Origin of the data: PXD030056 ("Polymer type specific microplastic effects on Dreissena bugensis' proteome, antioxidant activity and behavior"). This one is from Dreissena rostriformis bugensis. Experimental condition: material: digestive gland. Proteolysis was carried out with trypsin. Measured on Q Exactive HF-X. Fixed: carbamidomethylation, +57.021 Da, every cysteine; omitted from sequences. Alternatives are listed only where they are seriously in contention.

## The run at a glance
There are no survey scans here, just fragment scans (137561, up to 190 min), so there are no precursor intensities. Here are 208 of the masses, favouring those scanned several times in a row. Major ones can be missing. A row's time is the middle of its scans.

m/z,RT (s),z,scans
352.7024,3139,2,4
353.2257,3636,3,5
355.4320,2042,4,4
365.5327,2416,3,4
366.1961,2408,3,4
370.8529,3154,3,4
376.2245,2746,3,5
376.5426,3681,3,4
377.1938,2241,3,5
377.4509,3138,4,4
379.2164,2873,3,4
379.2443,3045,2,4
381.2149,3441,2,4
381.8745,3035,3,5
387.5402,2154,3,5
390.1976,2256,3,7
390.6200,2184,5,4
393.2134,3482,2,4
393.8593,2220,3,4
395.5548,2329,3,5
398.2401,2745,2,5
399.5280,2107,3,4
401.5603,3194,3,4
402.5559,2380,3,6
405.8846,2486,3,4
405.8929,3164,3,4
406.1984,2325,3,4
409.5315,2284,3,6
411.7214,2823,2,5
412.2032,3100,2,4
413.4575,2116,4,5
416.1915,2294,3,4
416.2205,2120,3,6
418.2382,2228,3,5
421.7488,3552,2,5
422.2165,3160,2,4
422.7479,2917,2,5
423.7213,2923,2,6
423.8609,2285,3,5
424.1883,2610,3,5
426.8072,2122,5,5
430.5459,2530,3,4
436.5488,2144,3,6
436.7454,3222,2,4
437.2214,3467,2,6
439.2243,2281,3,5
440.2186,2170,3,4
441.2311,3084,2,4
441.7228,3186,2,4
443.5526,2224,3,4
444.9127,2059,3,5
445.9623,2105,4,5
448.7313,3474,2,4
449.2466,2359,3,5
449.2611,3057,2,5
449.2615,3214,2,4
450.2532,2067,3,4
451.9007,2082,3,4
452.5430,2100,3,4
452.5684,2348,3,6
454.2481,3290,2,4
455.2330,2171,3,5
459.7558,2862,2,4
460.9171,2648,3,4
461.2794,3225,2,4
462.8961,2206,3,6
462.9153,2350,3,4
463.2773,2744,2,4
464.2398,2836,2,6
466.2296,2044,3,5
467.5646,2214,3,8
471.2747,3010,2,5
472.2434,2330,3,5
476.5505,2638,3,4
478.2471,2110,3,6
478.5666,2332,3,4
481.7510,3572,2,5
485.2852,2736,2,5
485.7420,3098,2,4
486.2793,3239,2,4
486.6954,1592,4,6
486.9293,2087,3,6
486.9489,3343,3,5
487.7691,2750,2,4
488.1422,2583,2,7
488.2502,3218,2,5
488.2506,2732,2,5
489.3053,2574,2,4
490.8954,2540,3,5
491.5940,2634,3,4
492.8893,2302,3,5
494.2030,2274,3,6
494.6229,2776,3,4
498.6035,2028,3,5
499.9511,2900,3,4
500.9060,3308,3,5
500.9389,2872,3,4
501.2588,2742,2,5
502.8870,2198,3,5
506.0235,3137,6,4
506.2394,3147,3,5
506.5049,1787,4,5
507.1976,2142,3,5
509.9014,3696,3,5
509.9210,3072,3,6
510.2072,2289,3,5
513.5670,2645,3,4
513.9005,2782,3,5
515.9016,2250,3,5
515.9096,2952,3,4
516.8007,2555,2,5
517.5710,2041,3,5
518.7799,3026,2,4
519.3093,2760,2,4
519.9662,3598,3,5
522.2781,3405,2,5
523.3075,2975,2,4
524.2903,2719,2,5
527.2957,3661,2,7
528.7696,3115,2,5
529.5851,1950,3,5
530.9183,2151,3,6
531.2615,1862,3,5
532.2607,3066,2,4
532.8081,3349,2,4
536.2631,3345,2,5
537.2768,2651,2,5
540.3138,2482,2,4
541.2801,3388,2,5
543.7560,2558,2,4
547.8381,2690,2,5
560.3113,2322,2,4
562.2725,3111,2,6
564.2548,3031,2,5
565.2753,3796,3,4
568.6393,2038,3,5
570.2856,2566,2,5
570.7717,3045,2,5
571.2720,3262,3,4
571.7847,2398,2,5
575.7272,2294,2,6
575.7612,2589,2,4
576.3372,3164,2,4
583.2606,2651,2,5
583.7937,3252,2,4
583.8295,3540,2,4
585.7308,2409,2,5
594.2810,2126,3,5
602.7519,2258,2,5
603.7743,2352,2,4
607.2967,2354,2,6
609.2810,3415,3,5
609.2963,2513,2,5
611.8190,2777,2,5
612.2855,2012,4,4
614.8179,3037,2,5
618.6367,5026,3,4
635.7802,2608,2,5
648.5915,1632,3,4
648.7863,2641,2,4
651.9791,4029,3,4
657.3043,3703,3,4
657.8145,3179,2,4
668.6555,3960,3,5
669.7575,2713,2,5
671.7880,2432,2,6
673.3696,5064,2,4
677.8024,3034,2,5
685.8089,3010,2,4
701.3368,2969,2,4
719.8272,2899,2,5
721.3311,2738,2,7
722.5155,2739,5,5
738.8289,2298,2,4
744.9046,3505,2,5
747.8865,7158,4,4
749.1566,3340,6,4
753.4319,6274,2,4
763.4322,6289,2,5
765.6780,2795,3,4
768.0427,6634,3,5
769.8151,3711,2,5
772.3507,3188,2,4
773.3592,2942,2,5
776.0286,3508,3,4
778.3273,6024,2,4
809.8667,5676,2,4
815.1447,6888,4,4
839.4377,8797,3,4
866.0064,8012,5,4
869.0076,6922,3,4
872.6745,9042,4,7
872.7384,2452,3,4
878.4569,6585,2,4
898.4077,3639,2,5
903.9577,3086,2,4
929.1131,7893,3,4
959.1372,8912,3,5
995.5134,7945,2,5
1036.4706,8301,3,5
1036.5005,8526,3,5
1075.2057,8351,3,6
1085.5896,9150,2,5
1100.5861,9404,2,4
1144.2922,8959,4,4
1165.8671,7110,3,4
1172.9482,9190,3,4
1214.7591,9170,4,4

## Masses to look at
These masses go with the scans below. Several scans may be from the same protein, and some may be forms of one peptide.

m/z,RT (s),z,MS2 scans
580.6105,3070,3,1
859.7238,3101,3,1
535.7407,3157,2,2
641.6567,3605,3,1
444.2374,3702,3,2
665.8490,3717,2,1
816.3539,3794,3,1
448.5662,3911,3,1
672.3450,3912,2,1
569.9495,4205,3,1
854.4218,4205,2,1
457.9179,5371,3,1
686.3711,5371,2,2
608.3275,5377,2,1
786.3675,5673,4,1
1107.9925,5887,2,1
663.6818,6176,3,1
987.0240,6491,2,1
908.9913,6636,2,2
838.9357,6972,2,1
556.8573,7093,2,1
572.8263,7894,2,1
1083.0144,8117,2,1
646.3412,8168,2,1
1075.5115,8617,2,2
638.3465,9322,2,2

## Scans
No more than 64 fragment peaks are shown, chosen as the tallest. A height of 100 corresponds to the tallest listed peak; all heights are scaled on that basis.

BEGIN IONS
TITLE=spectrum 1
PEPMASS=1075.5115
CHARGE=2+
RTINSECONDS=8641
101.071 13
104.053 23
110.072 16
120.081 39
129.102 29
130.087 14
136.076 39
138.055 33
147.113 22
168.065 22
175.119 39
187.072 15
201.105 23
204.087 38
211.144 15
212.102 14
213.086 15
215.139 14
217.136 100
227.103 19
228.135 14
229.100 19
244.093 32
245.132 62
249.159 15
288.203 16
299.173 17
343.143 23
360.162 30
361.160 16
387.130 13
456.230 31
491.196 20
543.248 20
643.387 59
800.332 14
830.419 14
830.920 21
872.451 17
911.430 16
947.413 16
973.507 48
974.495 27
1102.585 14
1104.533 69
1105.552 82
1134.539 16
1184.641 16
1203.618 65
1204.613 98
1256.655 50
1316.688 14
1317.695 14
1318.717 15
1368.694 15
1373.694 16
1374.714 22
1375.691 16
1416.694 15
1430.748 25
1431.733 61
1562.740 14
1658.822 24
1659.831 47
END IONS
Best match: unassigned

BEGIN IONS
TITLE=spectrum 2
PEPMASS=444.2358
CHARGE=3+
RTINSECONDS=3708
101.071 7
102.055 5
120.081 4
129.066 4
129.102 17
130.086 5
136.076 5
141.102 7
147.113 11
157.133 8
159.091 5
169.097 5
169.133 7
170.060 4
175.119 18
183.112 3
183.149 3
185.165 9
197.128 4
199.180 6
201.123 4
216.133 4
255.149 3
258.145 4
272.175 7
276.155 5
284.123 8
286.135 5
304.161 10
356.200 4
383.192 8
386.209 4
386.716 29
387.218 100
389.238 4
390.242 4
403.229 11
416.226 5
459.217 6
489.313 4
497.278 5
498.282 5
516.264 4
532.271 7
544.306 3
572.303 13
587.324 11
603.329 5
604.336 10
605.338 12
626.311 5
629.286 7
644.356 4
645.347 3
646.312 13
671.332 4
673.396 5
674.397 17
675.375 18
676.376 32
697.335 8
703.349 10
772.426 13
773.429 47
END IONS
Best match: GASKDILNEVER
Confidence: confident, 99%
Ions assigned: 101.071 [a2], 102.055 [Imm-E], 129.066 [b2], 175.119 [y1], 304.161 [y2], 403.229 [y3], 459.217 [b5], 532.271 [y4], 544.306 [a6], 572.303 [b6], 629.286 [y5-17], 646.312 [y5]

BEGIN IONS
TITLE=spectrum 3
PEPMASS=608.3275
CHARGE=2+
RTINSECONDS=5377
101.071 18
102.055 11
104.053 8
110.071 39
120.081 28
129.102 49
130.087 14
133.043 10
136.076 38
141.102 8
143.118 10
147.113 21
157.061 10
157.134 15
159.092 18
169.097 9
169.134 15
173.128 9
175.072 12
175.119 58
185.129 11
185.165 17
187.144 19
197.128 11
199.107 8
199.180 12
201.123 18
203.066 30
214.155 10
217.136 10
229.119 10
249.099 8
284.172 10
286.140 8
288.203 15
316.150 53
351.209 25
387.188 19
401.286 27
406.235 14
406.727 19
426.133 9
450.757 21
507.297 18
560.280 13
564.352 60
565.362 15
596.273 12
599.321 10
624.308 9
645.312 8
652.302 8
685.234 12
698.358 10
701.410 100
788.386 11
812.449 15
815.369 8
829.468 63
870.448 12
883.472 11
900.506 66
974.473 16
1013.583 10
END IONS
Best match: SDLAQHYLIR
Confidence: confident, 99%
Ions assigned: 101.071 [Imm-Q], 110.071 [Imm-H], 136.076 [Imm-Y], 157.134 [int. LA-28], 175.072 [a2], 175.119 [y1], 185.129 [int. LA], 201.123 [int. DL-28], 203.066 [b2], 229.119 [int. DL], 288.203 [y2], 316.150 [b3], 351.209 [y5^2+], 387.188 [b4], 401.286 [y3], 406.727 [y6-17^2+], 450.757 [y7^2+], 507.297 [y8^2+], 564.352 [y4], 599.321 [precursor-18^2+], 624.308 [a6], 652.302 [b6], 701.410 [y5], 812.449 [y6-17], 815.369 [b7], 829.468 [y6], 883.472 [y7-17], 900.506 [y7], 1013.583 [y8]

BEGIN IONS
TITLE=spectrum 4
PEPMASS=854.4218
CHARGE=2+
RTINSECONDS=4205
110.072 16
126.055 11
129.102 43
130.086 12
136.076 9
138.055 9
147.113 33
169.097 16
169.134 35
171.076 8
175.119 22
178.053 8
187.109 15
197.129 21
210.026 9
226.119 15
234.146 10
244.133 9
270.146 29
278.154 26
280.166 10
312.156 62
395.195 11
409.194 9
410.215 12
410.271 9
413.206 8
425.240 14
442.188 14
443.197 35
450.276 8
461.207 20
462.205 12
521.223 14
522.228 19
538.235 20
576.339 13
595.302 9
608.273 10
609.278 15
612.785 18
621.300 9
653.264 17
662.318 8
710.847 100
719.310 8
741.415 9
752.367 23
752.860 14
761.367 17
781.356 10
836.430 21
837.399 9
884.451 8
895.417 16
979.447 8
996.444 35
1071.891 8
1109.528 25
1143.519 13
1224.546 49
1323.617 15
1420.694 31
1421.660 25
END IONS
Best match: VSTPVDITNKDEMMK
Confidence: confident, 99%
Ions assigned: 129.102 [y1-18], 130.086 [y1-17], 147.113 [y1], 169.097 [b2-18], 169.134 [int. PV-28], 187.109 [b2], 197.129 [int. PV], 270.146 [b3-18], 278.154 [y2], 312.156 [int. PVD], 409.194 [y3], 413.206 [int. TPVD], 425.240 [int. PVDI], 538.235 [y4], 612.785 [y10^2+], 653.264 [y5], 662.318 [y11^2+], 710.847 [y12^2+], 752.367 [y13-18^2+], 752.860 [y13-17^2+], 761.367 [y13^2+], 781.356 [y6], 895.417 [y7], 996.444 [y8], 1109.528 [y9], 1224.546 [y10], 1323.617 [y11], 1420.694 [y12]

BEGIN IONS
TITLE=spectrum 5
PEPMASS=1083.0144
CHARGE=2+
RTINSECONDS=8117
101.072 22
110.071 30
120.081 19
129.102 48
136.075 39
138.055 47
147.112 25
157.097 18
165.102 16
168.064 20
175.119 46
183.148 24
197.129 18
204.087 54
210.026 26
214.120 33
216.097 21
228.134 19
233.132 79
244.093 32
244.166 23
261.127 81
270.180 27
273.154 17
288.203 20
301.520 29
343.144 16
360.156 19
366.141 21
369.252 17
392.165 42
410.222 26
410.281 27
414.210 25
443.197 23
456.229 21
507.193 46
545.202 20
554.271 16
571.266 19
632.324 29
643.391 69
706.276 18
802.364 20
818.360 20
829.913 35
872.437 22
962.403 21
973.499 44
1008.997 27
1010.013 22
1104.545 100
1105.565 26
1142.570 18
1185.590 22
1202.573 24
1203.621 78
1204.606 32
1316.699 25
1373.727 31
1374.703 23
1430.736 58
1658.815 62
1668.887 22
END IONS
Best match: M(ox)LMDPMGGIVMTNDGNAILR
Confidence: fairly confident, 95%
Ions assigned: 175.119 [y1], 197.129 [b2-64], 216.097 [int. TN], 228.134 [int. GGI], 233.132 [a2], 261.127 [b2], 270.180 [int. GIV], 288.203 [y2], 343.144 [int. PMGG], 360.156 [int. LMD], 392.165 [b3], 443.197 [b4-64], 456.229 [int. PMGGI], 507.193 [b4], 643.391 [y6], 829.913 [y16^2+], 962.403 [b9], 973.499 [y9], 1104.545 [y10], 1185.590 [y11-18], 1203.621 [y11], 1316.699 [y12], 1373.727 [y13], 1430.736 [y14], 1658.815 [y16]

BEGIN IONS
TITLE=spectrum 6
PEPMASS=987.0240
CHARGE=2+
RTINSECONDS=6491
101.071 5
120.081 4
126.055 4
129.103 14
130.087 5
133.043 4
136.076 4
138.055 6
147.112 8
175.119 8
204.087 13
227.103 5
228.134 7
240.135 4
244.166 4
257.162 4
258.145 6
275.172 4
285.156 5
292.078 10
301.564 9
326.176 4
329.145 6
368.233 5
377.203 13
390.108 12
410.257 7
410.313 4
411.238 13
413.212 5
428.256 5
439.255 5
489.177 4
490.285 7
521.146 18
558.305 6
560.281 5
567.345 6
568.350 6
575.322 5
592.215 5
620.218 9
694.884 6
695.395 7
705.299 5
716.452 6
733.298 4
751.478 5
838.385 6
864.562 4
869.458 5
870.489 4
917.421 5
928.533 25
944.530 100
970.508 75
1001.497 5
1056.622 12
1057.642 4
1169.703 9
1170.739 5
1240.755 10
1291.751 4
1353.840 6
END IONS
Best match: MCNDVIALKPDLIITEK
Confidence: confident, 99%
Ions assigned: 129.103 [y1-18], 130.087 [y1-17], 133.043 [Imm-C(cam)], 147.112 [y1], 258.145 [y2-18], 292.078 [b2], 329.145 [int. NDV], 377.203 [y3], 390.108 [int. CND], 439.255 [int. PDLI], 489.177 [int. CNDV], 490.285 [y4], 521.146 [b4], 620.218 [b5], 716.452 [y6], 733.298 [b6], 917.421 [b8], 928.533 [y8], 1056.622 [y9], 1169.703 [y10], 1240.755 [y11], 1353.840 [y12]

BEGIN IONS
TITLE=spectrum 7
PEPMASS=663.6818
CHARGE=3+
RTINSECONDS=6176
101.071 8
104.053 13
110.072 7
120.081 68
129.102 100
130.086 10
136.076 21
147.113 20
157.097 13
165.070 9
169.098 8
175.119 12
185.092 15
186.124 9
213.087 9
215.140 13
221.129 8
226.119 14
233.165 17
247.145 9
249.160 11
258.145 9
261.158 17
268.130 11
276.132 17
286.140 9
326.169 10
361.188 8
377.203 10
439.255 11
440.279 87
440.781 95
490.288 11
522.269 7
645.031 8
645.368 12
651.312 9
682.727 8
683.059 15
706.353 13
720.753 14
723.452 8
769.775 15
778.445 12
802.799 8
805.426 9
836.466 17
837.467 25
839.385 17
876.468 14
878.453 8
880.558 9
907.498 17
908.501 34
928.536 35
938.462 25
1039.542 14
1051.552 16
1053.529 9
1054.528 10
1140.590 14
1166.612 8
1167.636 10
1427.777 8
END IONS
Compared with scan 6, this peptide measures about 15.99 Da heavier. The peaks in common include scan 6's y1, y3, y4 and y8.
Best match: M(ox)CNDVIALKPDLIITEK
Confidence: fairly confident, 90%
Ions assigned: 104.053 [Imm-M], 129.102 [y1-18], 130.086 [y1-17], 147.113 [y1], 258.145 [y2-18], 377.203 [y3], 490.288 [y4], 928.536 [y8]
Likely also present: KVM(ox)SPFVAMTNIENFNK, charge 3, m/z 662.66; its peaks: 261.158 [y2], 522.269 [y4], 651.312 [y5], 805.426 [b7], 876.468 [b8]

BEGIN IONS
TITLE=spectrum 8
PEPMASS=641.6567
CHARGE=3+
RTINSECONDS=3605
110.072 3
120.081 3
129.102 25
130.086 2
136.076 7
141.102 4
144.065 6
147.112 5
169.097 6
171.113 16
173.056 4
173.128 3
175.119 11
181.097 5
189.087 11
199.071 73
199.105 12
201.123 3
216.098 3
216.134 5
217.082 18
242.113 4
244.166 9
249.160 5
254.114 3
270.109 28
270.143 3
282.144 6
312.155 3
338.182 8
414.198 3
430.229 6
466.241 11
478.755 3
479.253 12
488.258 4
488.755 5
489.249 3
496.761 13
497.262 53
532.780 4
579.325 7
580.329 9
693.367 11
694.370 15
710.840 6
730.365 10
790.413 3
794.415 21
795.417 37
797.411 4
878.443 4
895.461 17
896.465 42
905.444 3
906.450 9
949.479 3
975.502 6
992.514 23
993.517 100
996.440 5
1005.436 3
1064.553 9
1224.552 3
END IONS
Against scan 4, this peptide measures about 215.12 Da heavier. Shared peaks include scan 4's y1, y8, y10 and y12^2+.
Best match: SKVSTPVDITNKDEMMK
Confidence: fairly confident, 90%
Ions assigned: 129.102 [y1-18], 130.086 [y1-17], 147.112 [y1], 199.105 [b2-17], 216.134 [b2], 693.367 [b13^2+], 710.840 [y12^2+], 797.411 [b8-17], 996.440 [y8], 1224.552 [y10]

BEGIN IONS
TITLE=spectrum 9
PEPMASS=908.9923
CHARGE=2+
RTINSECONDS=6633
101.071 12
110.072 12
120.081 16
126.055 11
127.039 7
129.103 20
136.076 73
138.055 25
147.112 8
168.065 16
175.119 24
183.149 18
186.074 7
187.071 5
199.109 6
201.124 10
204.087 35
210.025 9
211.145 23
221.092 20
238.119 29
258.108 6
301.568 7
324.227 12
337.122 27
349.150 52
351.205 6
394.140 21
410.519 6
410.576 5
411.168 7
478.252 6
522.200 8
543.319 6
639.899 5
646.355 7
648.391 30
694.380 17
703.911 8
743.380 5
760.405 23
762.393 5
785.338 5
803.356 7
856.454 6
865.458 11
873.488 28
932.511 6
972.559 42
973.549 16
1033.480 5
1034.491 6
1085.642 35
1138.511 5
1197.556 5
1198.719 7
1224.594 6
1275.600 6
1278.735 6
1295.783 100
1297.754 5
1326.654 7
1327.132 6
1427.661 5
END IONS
Best match: (ac)-MYGQPIIVLNQNTKR
Confidence: confident, 99%
Ions assigned: 101.071 [Imm-Q], 136.076 [Imm-Y], 175.119 [y1], 183.149 [int. PI-28], 211.145 [int. PI], 221.092 [int. YG], 324.227 [int. PII], 337.122 [b2], 349.150 [int. YGQ], 394.140 [b3], 522.200 [b4], 543.319 [y9^2+], 646.355 [y5], 648.391 [y11^2+], 703.911 [y12-17^2+], 743.380 [y6-17], 760.405 [y6], 856.454 [y7-17], 873.488 [y7], 972.559 [y8], 1085.642 [y9], 1198.719 [y10], 1278.735 [y11-17], 1295.783 [y11]

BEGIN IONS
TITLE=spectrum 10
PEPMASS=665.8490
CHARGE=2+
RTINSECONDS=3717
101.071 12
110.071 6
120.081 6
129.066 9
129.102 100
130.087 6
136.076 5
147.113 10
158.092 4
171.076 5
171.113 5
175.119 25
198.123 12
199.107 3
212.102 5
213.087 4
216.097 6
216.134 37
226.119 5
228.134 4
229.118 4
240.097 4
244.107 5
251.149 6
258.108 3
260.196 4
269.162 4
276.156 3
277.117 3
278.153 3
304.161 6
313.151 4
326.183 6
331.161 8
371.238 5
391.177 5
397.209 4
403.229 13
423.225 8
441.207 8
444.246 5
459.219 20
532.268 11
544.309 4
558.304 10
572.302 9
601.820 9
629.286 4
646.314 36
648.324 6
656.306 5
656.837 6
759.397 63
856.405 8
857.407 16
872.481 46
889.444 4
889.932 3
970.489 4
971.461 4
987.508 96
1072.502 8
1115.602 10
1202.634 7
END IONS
Same neutral mass as scan 2, in a different charge state and at about the same time. Recurring here: scan 2's b2, b5, b6, y1, y2, y3, y4 and y5.
Best match: GASKDILNEVER
Confidence: confident, 99%
Ions assigned: 101.071 [a2], 129.066 [b2], 158.092 [y1-17], 175.119 [y1], 198.123 [int. SK-18], 216.097 [b3], 216.134 [int. SK], 228.134 [int. LN], 229.118 [int. DI], 304.161 [y2], 313.151 [int. SKD-18], 326.183 [b4-18], 331.161 [int. SKD], 403.229 [y3], 441.207 [b5-18], 444.246 [int. SKDI], 459.219 [b5], 532.268 [y4], 544.309 [a6], 558.304 [y9^2+], 572.302 [b6], 601.820 [y10^2+], 629.286 [y5-17], 646.314 [y5], 759.397 [y6], 872.481 [y7], 970.489 [y8-17], 987.508 [y8], 1115.602 [y9], 1202.634 [y10]

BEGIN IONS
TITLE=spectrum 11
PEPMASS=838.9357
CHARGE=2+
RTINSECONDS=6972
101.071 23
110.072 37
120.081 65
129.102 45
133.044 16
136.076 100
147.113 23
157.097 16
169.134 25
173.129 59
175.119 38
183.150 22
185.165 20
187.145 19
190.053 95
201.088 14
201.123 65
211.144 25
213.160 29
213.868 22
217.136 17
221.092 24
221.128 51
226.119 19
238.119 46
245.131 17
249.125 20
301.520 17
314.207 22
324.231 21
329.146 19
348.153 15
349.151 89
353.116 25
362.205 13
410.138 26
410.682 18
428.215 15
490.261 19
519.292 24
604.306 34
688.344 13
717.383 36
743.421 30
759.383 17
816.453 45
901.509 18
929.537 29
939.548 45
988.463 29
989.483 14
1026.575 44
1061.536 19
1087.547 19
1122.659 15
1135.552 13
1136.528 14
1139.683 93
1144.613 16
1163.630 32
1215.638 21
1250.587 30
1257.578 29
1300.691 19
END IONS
Best match: (ac)-M(ox)YGQPIIVLNQNTK
Confidence: confident, 99%
Ions assigned: 101.071 [Imm-Q], 129.102 [y1-18], 136.076 [Imm-Y], 147.113 [y1], 190.053 [b1], 324.231 [int. PII], 349.151 [int. YGQ], 353.116 [b2], 362.205 [y3], 410.138 [b3], 490.261 [y4], 604.306 [y5], 717.383 [y6], 816.453 [y7], 929.537 [y8], 1122.659 [y10-17], 1139.683 [y10]

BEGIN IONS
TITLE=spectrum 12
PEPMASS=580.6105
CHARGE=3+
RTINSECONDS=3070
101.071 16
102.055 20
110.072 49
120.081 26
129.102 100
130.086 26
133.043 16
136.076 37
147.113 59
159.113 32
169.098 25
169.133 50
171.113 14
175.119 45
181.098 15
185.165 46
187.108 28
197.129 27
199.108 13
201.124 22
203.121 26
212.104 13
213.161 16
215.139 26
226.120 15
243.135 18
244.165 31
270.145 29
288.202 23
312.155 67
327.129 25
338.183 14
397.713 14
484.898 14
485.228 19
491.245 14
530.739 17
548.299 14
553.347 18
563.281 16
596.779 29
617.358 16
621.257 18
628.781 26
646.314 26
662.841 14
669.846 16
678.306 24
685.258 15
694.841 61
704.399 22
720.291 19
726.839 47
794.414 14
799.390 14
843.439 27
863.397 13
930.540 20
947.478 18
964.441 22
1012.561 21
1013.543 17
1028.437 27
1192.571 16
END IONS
Against scan 4, this peptide measures about 31.98 Da heavier. The peaks in common include scan 4's b2 and y1. Moved by the same mass, divided by the ion's charge: that scan's y5 to 685.258, y8 to 1028.437, y10^2+ to 628.781, y11^2+ to 678.306, y12^2+ to 726.839.
Best match: VSTPVDITNKDEM(ox)M(ox)K
Confidence: confident, 99%
Ions assigned: 102.055 [Imm-E], 129.102 [y1-18], 130.086 [y1-17], 147.113 [y1], 159.113 [a2], 169.098 [b2-18], 187.108 [b2], 270.145 [b3-18], 312.155 [int. PVD], 484.898 [y12^3+], 485.228 [y12^3+ isotope], 596.779 [y10-64^2+], 621.257 [y5-64], 628.781 [y10^2+], 646.314 [y11-64^2+], 678.306 [y11^2+], 685.258 [y5], 694.841 [y12-64^2+], 726.839 [y12^2+], 863.397 [y7-64], 964.441 [y8-64], 1028.437 [y8]

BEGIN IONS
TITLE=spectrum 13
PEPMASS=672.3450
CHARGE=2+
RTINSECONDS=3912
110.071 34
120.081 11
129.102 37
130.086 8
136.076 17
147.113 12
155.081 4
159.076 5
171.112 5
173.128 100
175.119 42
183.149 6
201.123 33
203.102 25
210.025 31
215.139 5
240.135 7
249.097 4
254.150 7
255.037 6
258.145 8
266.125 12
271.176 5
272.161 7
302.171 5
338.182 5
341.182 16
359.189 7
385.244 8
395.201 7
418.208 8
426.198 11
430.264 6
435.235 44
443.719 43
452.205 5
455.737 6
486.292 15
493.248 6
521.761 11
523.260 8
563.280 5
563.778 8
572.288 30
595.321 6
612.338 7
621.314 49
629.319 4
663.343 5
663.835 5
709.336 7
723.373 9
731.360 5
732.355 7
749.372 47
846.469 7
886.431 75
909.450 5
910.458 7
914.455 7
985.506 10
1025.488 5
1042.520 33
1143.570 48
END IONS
Best match: SITGVHQWPYR
Confidence: confident, 99%
Ions assigned: 110.071 [Imm-H], 136.076 [Imm-Y], 159.076 [int. TG], 173.128 [a2], 175.119 [y1], 201.123 [b2], 215.139 [int. IT], 240.135 [int. TGV-18], 254.150 [int. ITG-18], 258.145 [int. TGV], 266.125 [int. HQ], 272.161 [int. ITG], 302.171 [b3], 338.182 [y2], 341.182 [b4-18], 359.189 [b4], 395.201 [int. TGVH], 418.208 [y3-17], 435.235 [y3], 443.719 [y6^2+], 452.205 [int. HQW], 521.761 [y8^2+], 563.280 [y9-18^2+], 563.778 [y9-17^2+], 572.288 [y9^2+], 595.321 [b6], 621.314 [y4], 663.343 [precursor-18^2+], 663.835 [precursor-17^2+], 723.373 [b7], 749.372 [y5], 886.431 [y6], 909.450 [b8], 985.506 [y7], 1025.488 [y8-17], 1042.520 [y8], 1143.570 [y9]

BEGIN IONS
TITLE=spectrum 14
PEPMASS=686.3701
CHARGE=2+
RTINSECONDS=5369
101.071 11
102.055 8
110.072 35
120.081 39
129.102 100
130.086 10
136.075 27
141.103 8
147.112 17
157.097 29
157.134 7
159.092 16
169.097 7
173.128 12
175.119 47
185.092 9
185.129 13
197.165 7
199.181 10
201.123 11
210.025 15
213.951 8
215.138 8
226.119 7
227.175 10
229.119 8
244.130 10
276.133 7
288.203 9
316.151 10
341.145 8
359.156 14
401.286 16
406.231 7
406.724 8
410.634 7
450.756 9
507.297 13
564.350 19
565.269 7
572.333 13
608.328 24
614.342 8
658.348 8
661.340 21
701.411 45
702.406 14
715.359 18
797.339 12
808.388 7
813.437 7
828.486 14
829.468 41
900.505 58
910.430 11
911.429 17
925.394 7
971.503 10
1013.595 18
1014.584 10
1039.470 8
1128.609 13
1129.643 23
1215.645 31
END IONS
Relative to scan 3, the neutral mass is about 156.09 Da heavier. Recurring here: scan 3's y3, y4, y5, y6, y7, y7^2+, y8 and y8^2+. Moved by the same mass: scan 3's b2 to 359.156 (b4 here), b6 to 808.388 (b8 here).
Best match: GVSDLAQHYLIR
Confidence: confident, 99%
Ions assigned: 101.071 [Imm-Q], 110.072 [Imm-H], 129.102 [a2], 136.075 [Imm-Y], 157.097 [b2], 157.134 [int. LA-28], 175.119 [y1], 185.129 [int. LA], 199.181 [int. LI-28], 201.123 [int. DL-28], 226.119 [b3-18], 227.175 [int. LI], 229.119 [int. DL], 244.130 [b3], 288.203 [y2], 316.151 [int. SDL], 341.145 [b4-18], 359.156 [b4], 401.286 [y3], 406.724 [y6-17^2+], 450.756 [y7^2+], 507.297 [y8^2+], 564.350 [y4], 608.328 [y10^2+], 701.411 [y5], 808.388 [b8], 829.468 [y6], 900.505 [y7], 1013.595 [y8], 1128.609 [y9], 1215.645 [y10]

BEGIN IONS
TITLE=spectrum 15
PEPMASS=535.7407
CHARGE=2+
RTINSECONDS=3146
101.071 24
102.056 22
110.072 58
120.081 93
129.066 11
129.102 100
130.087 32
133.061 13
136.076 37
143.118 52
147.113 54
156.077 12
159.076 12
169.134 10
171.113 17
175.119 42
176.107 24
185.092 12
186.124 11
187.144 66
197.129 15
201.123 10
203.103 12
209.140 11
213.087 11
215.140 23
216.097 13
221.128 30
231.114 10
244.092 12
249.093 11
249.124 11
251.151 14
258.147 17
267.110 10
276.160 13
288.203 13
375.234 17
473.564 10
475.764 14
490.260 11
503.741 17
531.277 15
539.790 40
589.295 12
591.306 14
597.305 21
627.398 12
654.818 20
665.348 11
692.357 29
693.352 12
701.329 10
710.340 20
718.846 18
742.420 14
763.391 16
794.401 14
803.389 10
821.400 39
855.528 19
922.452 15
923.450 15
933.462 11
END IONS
Best match: M(ox)EEEFIEK
Confidence: confident, 99%
Ions assigned: 102.056 [Imm-E], 120.081 [Imm-F], 129.102 [y1-18], 130.087 [y1-17], 147.113 [y1], 213.087 [b2-64], 249.093 [a2], 258.147 [y2-18], 276.160 [y2], 665.348 [y5], 794.401 [y6], 923.450 [y7]

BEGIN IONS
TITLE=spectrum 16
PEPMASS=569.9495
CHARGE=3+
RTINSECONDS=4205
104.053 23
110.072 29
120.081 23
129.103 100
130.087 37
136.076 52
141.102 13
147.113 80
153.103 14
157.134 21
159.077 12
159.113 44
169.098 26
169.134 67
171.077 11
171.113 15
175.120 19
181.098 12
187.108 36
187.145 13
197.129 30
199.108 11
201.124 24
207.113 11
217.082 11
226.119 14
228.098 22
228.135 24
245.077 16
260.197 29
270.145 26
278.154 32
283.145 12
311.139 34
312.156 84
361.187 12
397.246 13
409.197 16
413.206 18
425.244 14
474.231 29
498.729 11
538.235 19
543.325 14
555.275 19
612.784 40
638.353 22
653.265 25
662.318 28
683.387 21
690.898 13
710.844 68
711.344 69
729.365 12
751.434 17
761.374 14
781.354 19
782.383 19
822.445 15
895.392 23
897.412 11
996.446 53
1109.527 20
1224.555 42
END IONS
Same neutral mass as scan 4, at another charge and at about the same time. Shared peaks include that scan's y6, y8, y9, y10, y10^2+, y11^2+, y12^2+ and y13^2+.
Best match: VSTPVDITNKDEMMK
Confidence: confident, 99%
Ions assigned: 104.053 [Imm-M], 129.103 [y1-18], 130.087 [y1-17], 147.113 [y1], 159.113 [a2], 169.098 [b2-18], 169.134 [int. PV-28], 171.113 [int. TP-28], 181.098 [int. TP-18], 187.108 [b2], 197.129 [int. PV], 199.108 [int. TP], 217.082 [int. DE-28], 245.077 [int. DE], 270.145 [b3-18], 278.154 [y2], 312.156 [int. PVD], 409.197 [y3], 413.206 [int. TPVD], 474.231 [y12^3+], 498.729 [y8^2+], 538.235 [y4], 555.275 [y9^2+], 612.784 [y10^2+], 653.265 [y5], 662.318 [y11^2+], 710.844 [y12^2+], 711.344 [y12^2+ isotope], 761.374 [y13^2+], 781.354 [y6], 895.392 [y7], 996.446 [y8], 1109.527 [y9], 1224.555 [y10]

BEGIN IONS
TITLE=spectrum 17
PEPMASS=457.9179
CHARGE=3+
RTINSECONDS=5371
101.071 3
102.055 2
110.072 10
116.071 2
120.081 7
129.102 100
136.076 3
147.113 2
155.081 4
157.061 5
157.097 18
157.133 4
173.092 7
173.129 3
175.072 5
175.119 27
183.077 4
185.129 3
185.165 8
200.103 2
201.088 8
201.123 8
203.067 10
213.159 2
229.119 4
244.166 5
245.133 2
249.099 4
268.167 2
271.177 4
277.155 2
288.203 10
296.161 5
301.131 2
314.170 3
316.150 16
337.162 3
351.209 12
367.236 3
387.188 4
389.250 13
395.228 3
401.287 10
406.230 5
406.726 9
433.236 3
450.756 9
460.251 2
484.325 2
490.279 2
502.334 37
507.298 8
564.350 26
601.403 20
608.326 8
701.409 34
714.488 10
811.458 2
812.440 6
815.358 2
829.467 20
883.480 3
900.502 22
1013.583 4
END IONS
The same neutral mass as scan 14, at another charge and at about the same time. Shared peaks include that scan's y4, y5, y6, y7, y7^2+, y8, y8^2+ and y10^2+.
Best match: GVSDLAQHYLIR
Confidence: confident, 99%
Ions assigned: 101.071 [Imm-Q], 110.072 [Imm-H], 129.102 [a2], 136.076 [Imm-Y], 157.097 [b2], 157.133 [int. LA-28], 175.072 [int. SD-28], 175.119 [y1], 185.129 [int. LA], 200.103 [int. AQ], 201.123 [int. DL-28], 203.067 [int. SD], 229.119 [int. DL], 271.177 [y2-17], 277.155 [int. YL], 288.203 [y2], 301.131 [int. HY], 316.150 [int. SDL], 337.162 [int. AQH], 351.209 [y5^2+], 387.188 [int. SDLA], 401.287 [y3], 406.726 [y6-17^2+], 450.756 [y7^2+], 507.298 [y8^2+], 564.350 [y4], 608.326 [y10^2+], 701.409 [y5], 812.440 [y6-17], 829.467 [y6], 883.480 [y7-17], 900.502 [y7], 1013.583 [y8]

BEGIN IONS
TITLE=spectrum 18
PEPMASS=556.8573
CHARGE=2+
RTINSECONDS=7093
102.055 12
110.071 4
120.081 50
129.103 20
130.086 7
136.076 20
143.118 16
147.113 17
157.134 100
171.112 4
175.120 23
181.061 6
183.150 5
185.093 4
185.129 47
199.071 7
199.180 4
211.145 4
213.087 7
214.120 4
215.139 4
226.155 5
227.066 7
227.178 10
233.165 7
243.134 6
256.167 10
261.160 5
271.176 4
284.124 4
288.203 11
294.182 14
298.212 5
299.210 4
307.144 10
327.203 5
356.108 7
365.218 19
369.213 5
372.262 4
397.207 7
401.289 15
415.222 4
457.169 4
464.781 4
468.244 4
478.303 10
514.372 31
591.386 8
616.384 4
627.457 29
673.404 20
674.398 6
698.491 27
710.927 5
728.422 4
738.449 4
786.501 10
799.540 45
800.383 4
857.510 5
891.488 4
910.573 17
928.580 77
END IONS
Best match: AIETAILLLR
Confidence: confident, 99%
Ions assigned: 102.055 [Imm-E], 157.134 [a2], 175.120 [y1], 185.129 [b2], 215.139 [int. IE-28], 243.134 [int. IE], 271.176 [y2-17], 288.203 [y2], 298.212 [int. AIL], 397.207 [b4-18], 401.289 [y3], 415.222 [b4], 468.244 [b5-18], 514.372 [y4], 627.457 [y5], 698.491 [y6], 799.540 [y7], 910.573 [y8-18], 928.580 [y8]

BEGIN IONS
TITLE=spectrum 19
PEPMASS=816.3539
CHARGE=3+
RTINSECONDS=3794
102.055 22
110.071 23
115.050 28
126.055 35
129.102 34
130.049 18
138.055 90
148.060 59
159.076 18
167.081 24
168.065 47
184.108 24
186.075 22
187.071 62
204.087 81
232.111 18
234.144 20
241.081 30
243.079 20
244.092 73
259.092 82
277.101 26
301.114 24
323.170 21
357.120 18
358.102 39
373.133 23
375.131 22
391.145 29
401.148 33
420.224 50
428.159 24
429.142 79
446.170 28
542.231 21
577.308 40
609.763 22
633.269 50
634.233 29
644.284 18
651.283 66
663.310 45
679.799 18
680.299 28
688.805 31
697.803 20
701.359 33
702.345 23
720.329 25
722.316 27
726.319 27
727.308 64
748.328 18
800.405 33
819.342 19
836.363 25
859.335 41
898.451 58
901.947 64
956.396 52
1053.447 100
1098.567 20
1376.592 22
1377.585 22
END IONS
Best match: QMDALNAPSGGGHSAPPPQGGEGGEE
Confidence: fairly confident, 90%
Ions assigned: 102.055 [Imm-E], 110.071 [Imm-H], 115.050 [int. GG], 130.049 [y1-18], 148.060 [y1], 159.076 [int. SA], 187.071 [int. DA], 232.111 [a2], 243.079 [b2-17], 244.092 [int. GGE], 259.092 [y2-18], 277.101 [y2], 301.114 [int. GGEG], 323.170 [int. PPQ], 357.120 [b3-18], 358.102 [b3-17], 373.133 [y4-18], 375.131 [b3], 391.145 [y4], 420.224 [int. PPPQ], 428.159 [b4-18], 429.142 [b4-17], 446.170 [b4], 542.231 [b5-17], 609.763 [b13-18^2+], 634.233 [y7], 688.805 [b15-18^2+], 697.803 [b15^2+], 726.319 [b7-18], 727.308 [b7-17], 859.335 [y9], 956.396 [y10], 1053.447 [y11], 1376.592 [b15-18], 1377.585 [b15-17]

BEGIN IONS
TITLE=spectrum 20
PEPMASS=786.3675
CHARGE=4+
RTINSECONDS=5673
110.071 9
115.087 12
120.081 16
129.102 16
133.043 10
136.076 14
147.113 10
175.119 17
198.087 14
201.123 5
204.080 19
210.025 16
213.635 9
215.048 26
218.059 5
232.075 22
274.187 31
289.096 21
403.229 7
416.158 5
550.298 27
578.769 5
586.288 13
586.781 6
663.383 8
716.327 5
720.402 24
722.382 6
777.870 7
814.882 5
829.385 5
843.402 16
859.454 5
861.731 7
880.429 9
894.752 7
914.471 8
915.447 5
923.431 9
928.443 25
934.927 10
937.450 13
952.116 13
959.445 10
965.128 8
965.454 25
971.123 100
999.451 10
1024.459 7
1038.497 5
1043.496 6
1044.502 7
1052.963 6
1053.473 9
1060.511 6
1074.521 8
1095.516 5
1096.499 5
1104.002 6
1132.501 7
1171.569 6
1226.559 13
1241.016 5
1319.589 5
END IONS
Best match: unknown

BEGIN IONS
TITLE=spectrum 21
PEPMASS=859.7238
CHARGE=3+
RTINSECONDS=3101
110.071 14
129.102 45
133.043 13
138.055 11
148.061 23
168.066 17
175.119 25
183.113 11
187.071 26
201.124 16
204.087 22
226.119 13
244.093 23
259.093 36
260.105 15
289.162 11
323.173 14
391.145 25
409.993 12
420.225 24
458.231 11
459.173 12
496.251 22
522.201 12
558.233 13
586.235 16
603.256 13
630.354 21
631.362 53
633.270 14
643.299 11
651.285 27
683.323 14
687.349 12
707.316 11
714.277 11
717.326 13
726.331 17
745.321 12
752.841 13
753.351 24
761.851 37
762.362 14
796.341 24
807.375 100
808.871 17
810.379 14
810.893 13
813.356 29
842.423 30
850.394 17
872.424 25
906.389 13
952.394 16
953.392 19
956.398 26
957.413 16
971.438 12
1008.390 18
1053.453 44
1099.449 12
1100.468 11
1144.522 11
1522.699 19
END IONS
Best match: KQMDALNAPSGGGHSAPPPQGGEGGEE picked at isotope +2
Confidence: fairly confident, 90%
Ions assigned: 110.071 [Imm-H], 148.061 [y1], 244.093 [int. GGE], 259.093 [y2-18], 323.173 [int. PPQ], 391.145 [y4], 420.225 [int. PPPQ], 687.349 [b6], 717.326 [b15-18^2+], 726.331 [b15^2+], 752.841 [b16-18^2+], 753.351 [b16-17^2+], 761.851 [b16^2+], 810.379 [b17^2+], 850.394 [b18-17^2+], 872.424 [b8], 956.398 [y10], 1053.453 [y11], 1522.699 [b16]

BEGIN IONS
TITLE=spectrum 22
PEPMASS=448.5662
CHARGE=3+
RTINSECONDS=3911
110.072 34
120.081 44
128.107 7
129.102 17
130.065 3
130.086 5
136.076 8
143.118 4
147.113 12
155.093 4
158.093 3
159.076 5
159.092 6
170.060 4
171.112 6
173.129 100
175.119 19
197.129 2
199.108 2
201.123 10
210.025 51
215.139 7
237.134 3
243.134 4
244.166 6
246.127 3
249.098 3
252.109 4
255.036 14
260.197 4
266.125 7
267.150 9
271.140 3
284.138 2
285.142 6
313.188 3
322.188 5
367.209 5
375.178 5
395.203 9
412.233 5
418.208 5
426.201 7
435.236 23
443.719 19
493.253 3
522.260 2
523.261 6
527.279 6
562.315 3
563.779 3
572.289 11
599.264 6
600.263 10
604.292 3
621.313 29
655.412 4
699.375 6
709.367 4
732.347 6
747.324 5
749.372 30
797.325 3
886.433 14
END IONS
The same neutral mass as scan 13, in a different charge state and at about the same time. Shared peaks include scan 13's b2, y1, y3, y4, y5, y6, y6^2+ and y9^2+.
Best match: SITGVHQWPYR
Confidence: confident, 99%
Ions assigned: 110.072 [Imm-H], 136.076 [Imm-Y], 158.093 [y1-17], 159.076 [int. TG], 159.092 [Imm-W], 173.129 [a2], 175.119 [y1], 197.129 [int. IT-18], 201.123 [b2], 215.139 [int. IT], 237.134 [int. VH], 266.125 [int. HQ], 284.138 [int. WP], 395.203 [int. TGVH], 418.208 [y3-17], 435.236 [y3], 443.719 [y6^2+], 493.253 [y7^2+], 563.779 [y9-17^2+], 572.289 [y9^2+], 604.292 [y4-17], 621.313 [y4], 732.347 [y5-17], 749.372 [y5], 886.433 [y6]

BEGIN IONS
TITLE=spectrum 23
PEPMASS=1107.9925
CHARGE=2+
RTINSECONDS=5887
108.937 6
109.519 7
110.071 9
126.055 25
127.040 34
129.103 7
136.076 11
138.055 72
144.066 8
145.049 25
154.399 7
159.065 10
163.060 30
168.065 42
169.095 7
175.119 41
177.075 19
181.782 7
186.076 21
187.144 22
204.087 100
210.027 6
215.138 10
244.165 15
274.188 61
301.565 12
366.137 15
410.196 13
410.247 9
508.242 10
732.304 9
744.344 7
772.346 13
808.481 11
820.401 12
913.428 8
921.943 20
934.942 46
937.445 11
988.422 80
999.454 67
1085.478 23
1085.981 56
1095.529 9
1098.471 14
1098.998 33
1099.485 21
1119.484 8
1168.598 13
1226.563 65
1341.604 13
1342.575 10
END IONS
Best match: TDELREEDMGTGCGLFEVR picked at isotope +1
Confidence: confident, 99%
Ions assigned: 175.119 [y1], 274.188 [y2], 744.344 [b6], 934.942 [y16^2+], 937.445 [y8], 988.422 [b8], 999.454 [y17^2+], 1095.529 [y10], 1098.471 [precursor-18^2+], 1098.998 [precursor-17^2+], 1119.484 [b9], 1226.563 [y11], 1341.604 [y12]

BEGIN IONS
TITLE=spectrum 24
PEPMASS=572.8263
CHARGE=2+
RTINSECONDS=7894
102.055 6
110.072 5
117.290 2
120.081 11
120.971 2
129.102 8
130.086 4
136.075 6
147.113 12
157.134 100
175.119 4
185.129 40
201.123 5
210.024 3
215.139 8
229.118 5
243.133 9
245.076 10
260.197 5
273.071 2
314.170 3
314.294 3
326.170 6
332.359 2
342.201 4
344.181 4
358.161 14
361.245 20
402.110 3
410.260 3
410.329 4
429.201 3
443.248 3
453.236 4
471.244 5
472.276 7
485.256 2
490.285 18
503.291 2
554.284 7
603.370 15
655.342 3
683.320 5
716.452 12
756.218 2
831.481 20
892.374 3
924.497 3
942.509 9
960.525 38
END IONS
Best match: ALEDLLETLK
Confidence: confident, 99%
Ions assigned: 102.055 [Imm-E], 129.102 [y1-18], 130.086 [y1-17], 147.113 [y1], 157.134 [a2], 185.129 [b2], 201.123 [int. DL-28], 215.139 [int. TL], 229.118 [int. DL], 243.133 [int. LE], 245.076 [int. ED], 260.197 [y2], 314.170 [b3], 326.170 [int. LET-18], 342.201 [int. DLL], 344.181 [int. LET], 358.161 [int. LED], 361.245 [y3], 429.201 [b4], 471.244 [int. LEDL], 472.276 [y4-18], 490.285 [y4], 603.370 [y5], 716.452 [y6], 831.481 [y7], 942.509 [y8-18], 960.525 [y8]

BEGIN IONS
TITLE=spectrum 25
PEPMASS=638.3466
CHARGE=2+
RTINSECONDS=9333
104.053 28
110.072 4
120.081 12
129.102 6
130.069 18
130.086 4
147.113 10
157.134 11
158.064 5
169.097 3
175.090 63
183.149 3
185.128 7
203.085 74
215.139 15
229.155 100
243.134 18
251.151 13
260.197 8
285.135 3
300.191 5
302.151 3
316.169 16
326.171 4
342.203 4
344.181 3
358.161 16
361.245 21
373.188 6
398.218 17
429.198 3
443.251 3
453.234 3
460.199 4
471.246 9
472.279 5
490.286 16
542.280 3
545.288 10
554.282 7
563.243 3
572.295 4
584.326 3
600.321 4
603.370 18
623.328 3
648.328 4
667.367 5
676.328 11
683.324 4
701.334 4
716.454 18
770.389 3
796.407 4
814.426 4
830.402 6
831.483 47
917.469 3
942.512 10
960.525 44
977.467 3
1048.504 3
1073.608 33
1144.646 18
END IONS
Against scan 24, the neutral mass is about 131.04 Da heavier. Shared peaks include that scan's y1, y2, y3, y4, y5, y6, y7 and y8. Moved by the same mass: scan 24's b2 to 316.169 (b3 here).
Best match: MALEDLLETLK
Confidence: confident, 99%
Ions assigned: 104.053 [Imm-M], 129.102 [y1-18], 130.086 [y1-17], 147.113 [y1], 157.134 [int. AL-28], 175.090 [a2], 185.128 [int. AL], 203.085 [b2], 215.139 [int. TL], 243.134 [int. LE], 260.197 [y2], 316.169 [b3], 326.171 [int. LET-18], 342.203 [int. DLL], 344.181 [int. LET], 358.161 [int. LED], 361.245 [y3], 429.198 [int. ALED], 471.246 [int. LEDL], 472.279 [y4-18], 490.286 [y4], 603.370 [y5], 716.454 [y6], 831.483 [y7], 942.512 [y8-18], 960.525 [y8], 1073.608 [y9], 1144.646 [y10]

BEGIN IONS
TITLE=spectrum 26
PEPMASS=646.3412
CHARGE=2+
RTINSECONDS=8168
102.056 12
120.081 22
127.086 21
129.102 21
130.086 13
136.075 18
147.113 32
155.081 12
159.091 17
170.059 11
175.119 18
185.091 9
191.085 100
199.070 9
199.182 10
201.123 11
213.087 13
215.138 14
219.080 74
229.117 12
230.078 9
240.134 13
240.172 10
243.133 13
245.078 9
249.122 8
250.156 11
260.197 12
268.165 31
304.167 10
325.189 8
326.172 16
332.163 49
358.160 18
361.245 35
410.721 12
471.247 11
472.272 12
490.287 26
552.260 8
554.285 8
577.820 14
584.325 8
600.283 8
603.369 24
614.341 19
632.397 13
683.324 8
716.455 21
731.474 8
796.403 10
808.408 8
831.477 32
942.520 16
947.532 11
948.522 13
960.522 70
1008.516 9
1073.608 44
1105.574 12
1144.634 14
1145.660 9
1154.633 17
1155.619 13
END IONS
Against scan 25, this peptide measures about 15.99 Da heavier. Shared peaks include scan 25's y2, y3, y4, y5, y6, y7, y8 and y9. Shifted by that mass: scan 25's b2 to 219.080, b3 to 332.163.
Best match: M(ox)ALEDLLETLK
Confidence: confident, 99%
Ions assigned: 102.056 [Imm-E], 129.102 [y1-18], 130.086 [y1-17], 147.113 [y1], 155.081 [b2-64], 191.085 [a2], 201.123 [int. DL-28], 215.138 [int. TL], 219.080 [b2], 229.117 [int. DL], 243.133 [int. LE], 245.078 [int. ED], 260.197 [y2], 268.165 [b3-64], 304.167 [a3], 332.163 [b3], 358.160 [int. LED], 361.245 [y3], 471.247 [int. LEDL], 472.272 [y4-18], 490.287 [y4], 603.369 [y5], 614.341 [precursor-64^2+], 716.455 [y6], 831.477 [y7], 942.520 [y8-18], 960.522 [y8], 1073.608 [y9]

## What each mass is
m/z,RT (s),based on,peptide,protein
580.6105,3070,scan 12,VSTPVDITNKDEM(ox)M(ox)K,T-complex protein 1 subunit gamma (A0A9D4K767)
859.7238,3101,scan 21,KQMDALNAPSGGGHSAPPPQGGEGGEE picked at isotope +2,T-complex protein 1 subunit gamma (A0A9D4K767)
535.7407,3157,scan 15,M(ox)EEEFIEK,T-complex protein 1 subunit gamma (A0A9D4K767)
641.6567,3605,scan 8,SKVSTPVDITNKDEMMK,T-complex protein 1 subunit gamma (A0A9D4K767)
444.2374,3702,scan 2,GASKDILNEVER,T-complex protein 1 subunit gamma (A0A9D4K767)
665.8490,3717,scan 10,GASKDILNEVER,T-complex protein 1 subunit gamma (A0A9D4K767)
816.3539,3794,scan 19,QMDALNAPSGGGHSAPPPQGGEGGEE,T-complex protein 1 subunit gamma (A0A9D4K767)
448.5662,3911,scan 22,SITGVHQWPYR,T-complex protein 1 subunit gamma (A0A9D4K767)
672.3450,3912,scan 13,SITGVHQWPYR,T-complex protein 1 subunit gamma (A0A9D4K767)
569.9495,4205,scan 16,VSTPVDITNKDEMMK,T-complex protein 1 subunit gamma (A0A9D4K767)
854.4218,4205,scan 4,VSTPVDITNKDEMMK,T-complex protein 1 subunit gamma (A0A9D4K767)
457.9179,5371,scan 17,GVSDLAQHYLIR,T-complex protein 1 subunit gamma (A0A9D4K767)
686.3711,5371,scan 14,GVSDLAQHYLIR,T-complex protein 1 subunit gamma (A0A9D4K767)
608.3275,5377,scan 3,SDLAQHYLIR,T-complex protein 1 subunit gamma (A0A9D4K767)
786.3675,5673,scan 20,unknown,-
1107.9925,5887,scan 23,TDELREEDMGTGCGLFEVR picked at isotope +1,T-complex protein 1 subunit gamma (A0A9D4K767)
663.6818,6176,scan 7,M(ox)CNDVIALKPDLIITEK,T-complex protein 1 subunit gamma (A0A9D4K767)
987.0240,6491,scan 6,MCNDVIALKPDLIITEK,T-complex protein 1 subunit gamma (A0A9D4K767)
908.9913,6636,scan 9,(ac)-MYGQPIIVLNQNTKR,T-complex protein 1 subunit gamma (A0A9D4K767)
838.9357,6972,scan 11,(ac)-M(ox)YGQPIIVLNQNTK,T-complex protein 1 subunit gamma (A0A9D4K767)
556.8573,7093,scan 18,AIETAILLLR,T-complex protein 1 subunit gamma (A0A9D4K767)
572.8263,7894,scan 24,ALEDLLETLK,T-complex protein 1 subunit gamma (A0A9D4K767)
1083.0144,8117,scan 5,M(ox)LMDPMGGIVMTNDGNAILR,T-complex protein 1 subunit gamma (A0A9D4K767)
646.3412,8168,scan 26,M(ox)ALEDLLETLK,T-complex protein 1 subunit gamma (A0A9D4K767)
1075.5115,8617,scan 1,unknown,-
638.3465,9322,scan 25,MALEDLLETLK,T-complex protein 1 subunit gamma (A0A9D4K767)

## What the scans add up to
- Scans 2, 3, 4, 5, 6, 7, 8, 9, 10, 11, 12, 13, 14, 15, 16, 17, 18, 19, 21, 22, 23, 24, 25 and 26: 17 peptides of T-complex protein 1 subunit gamma (DPMN_107594, A0A9D4K767, Dreissena polymorpha). These scans cover residues 1-15, 48-67, 127-154, 270-306, 335-353, 378-389, 428-438, 509-518 and 528-554 of its 554 residues.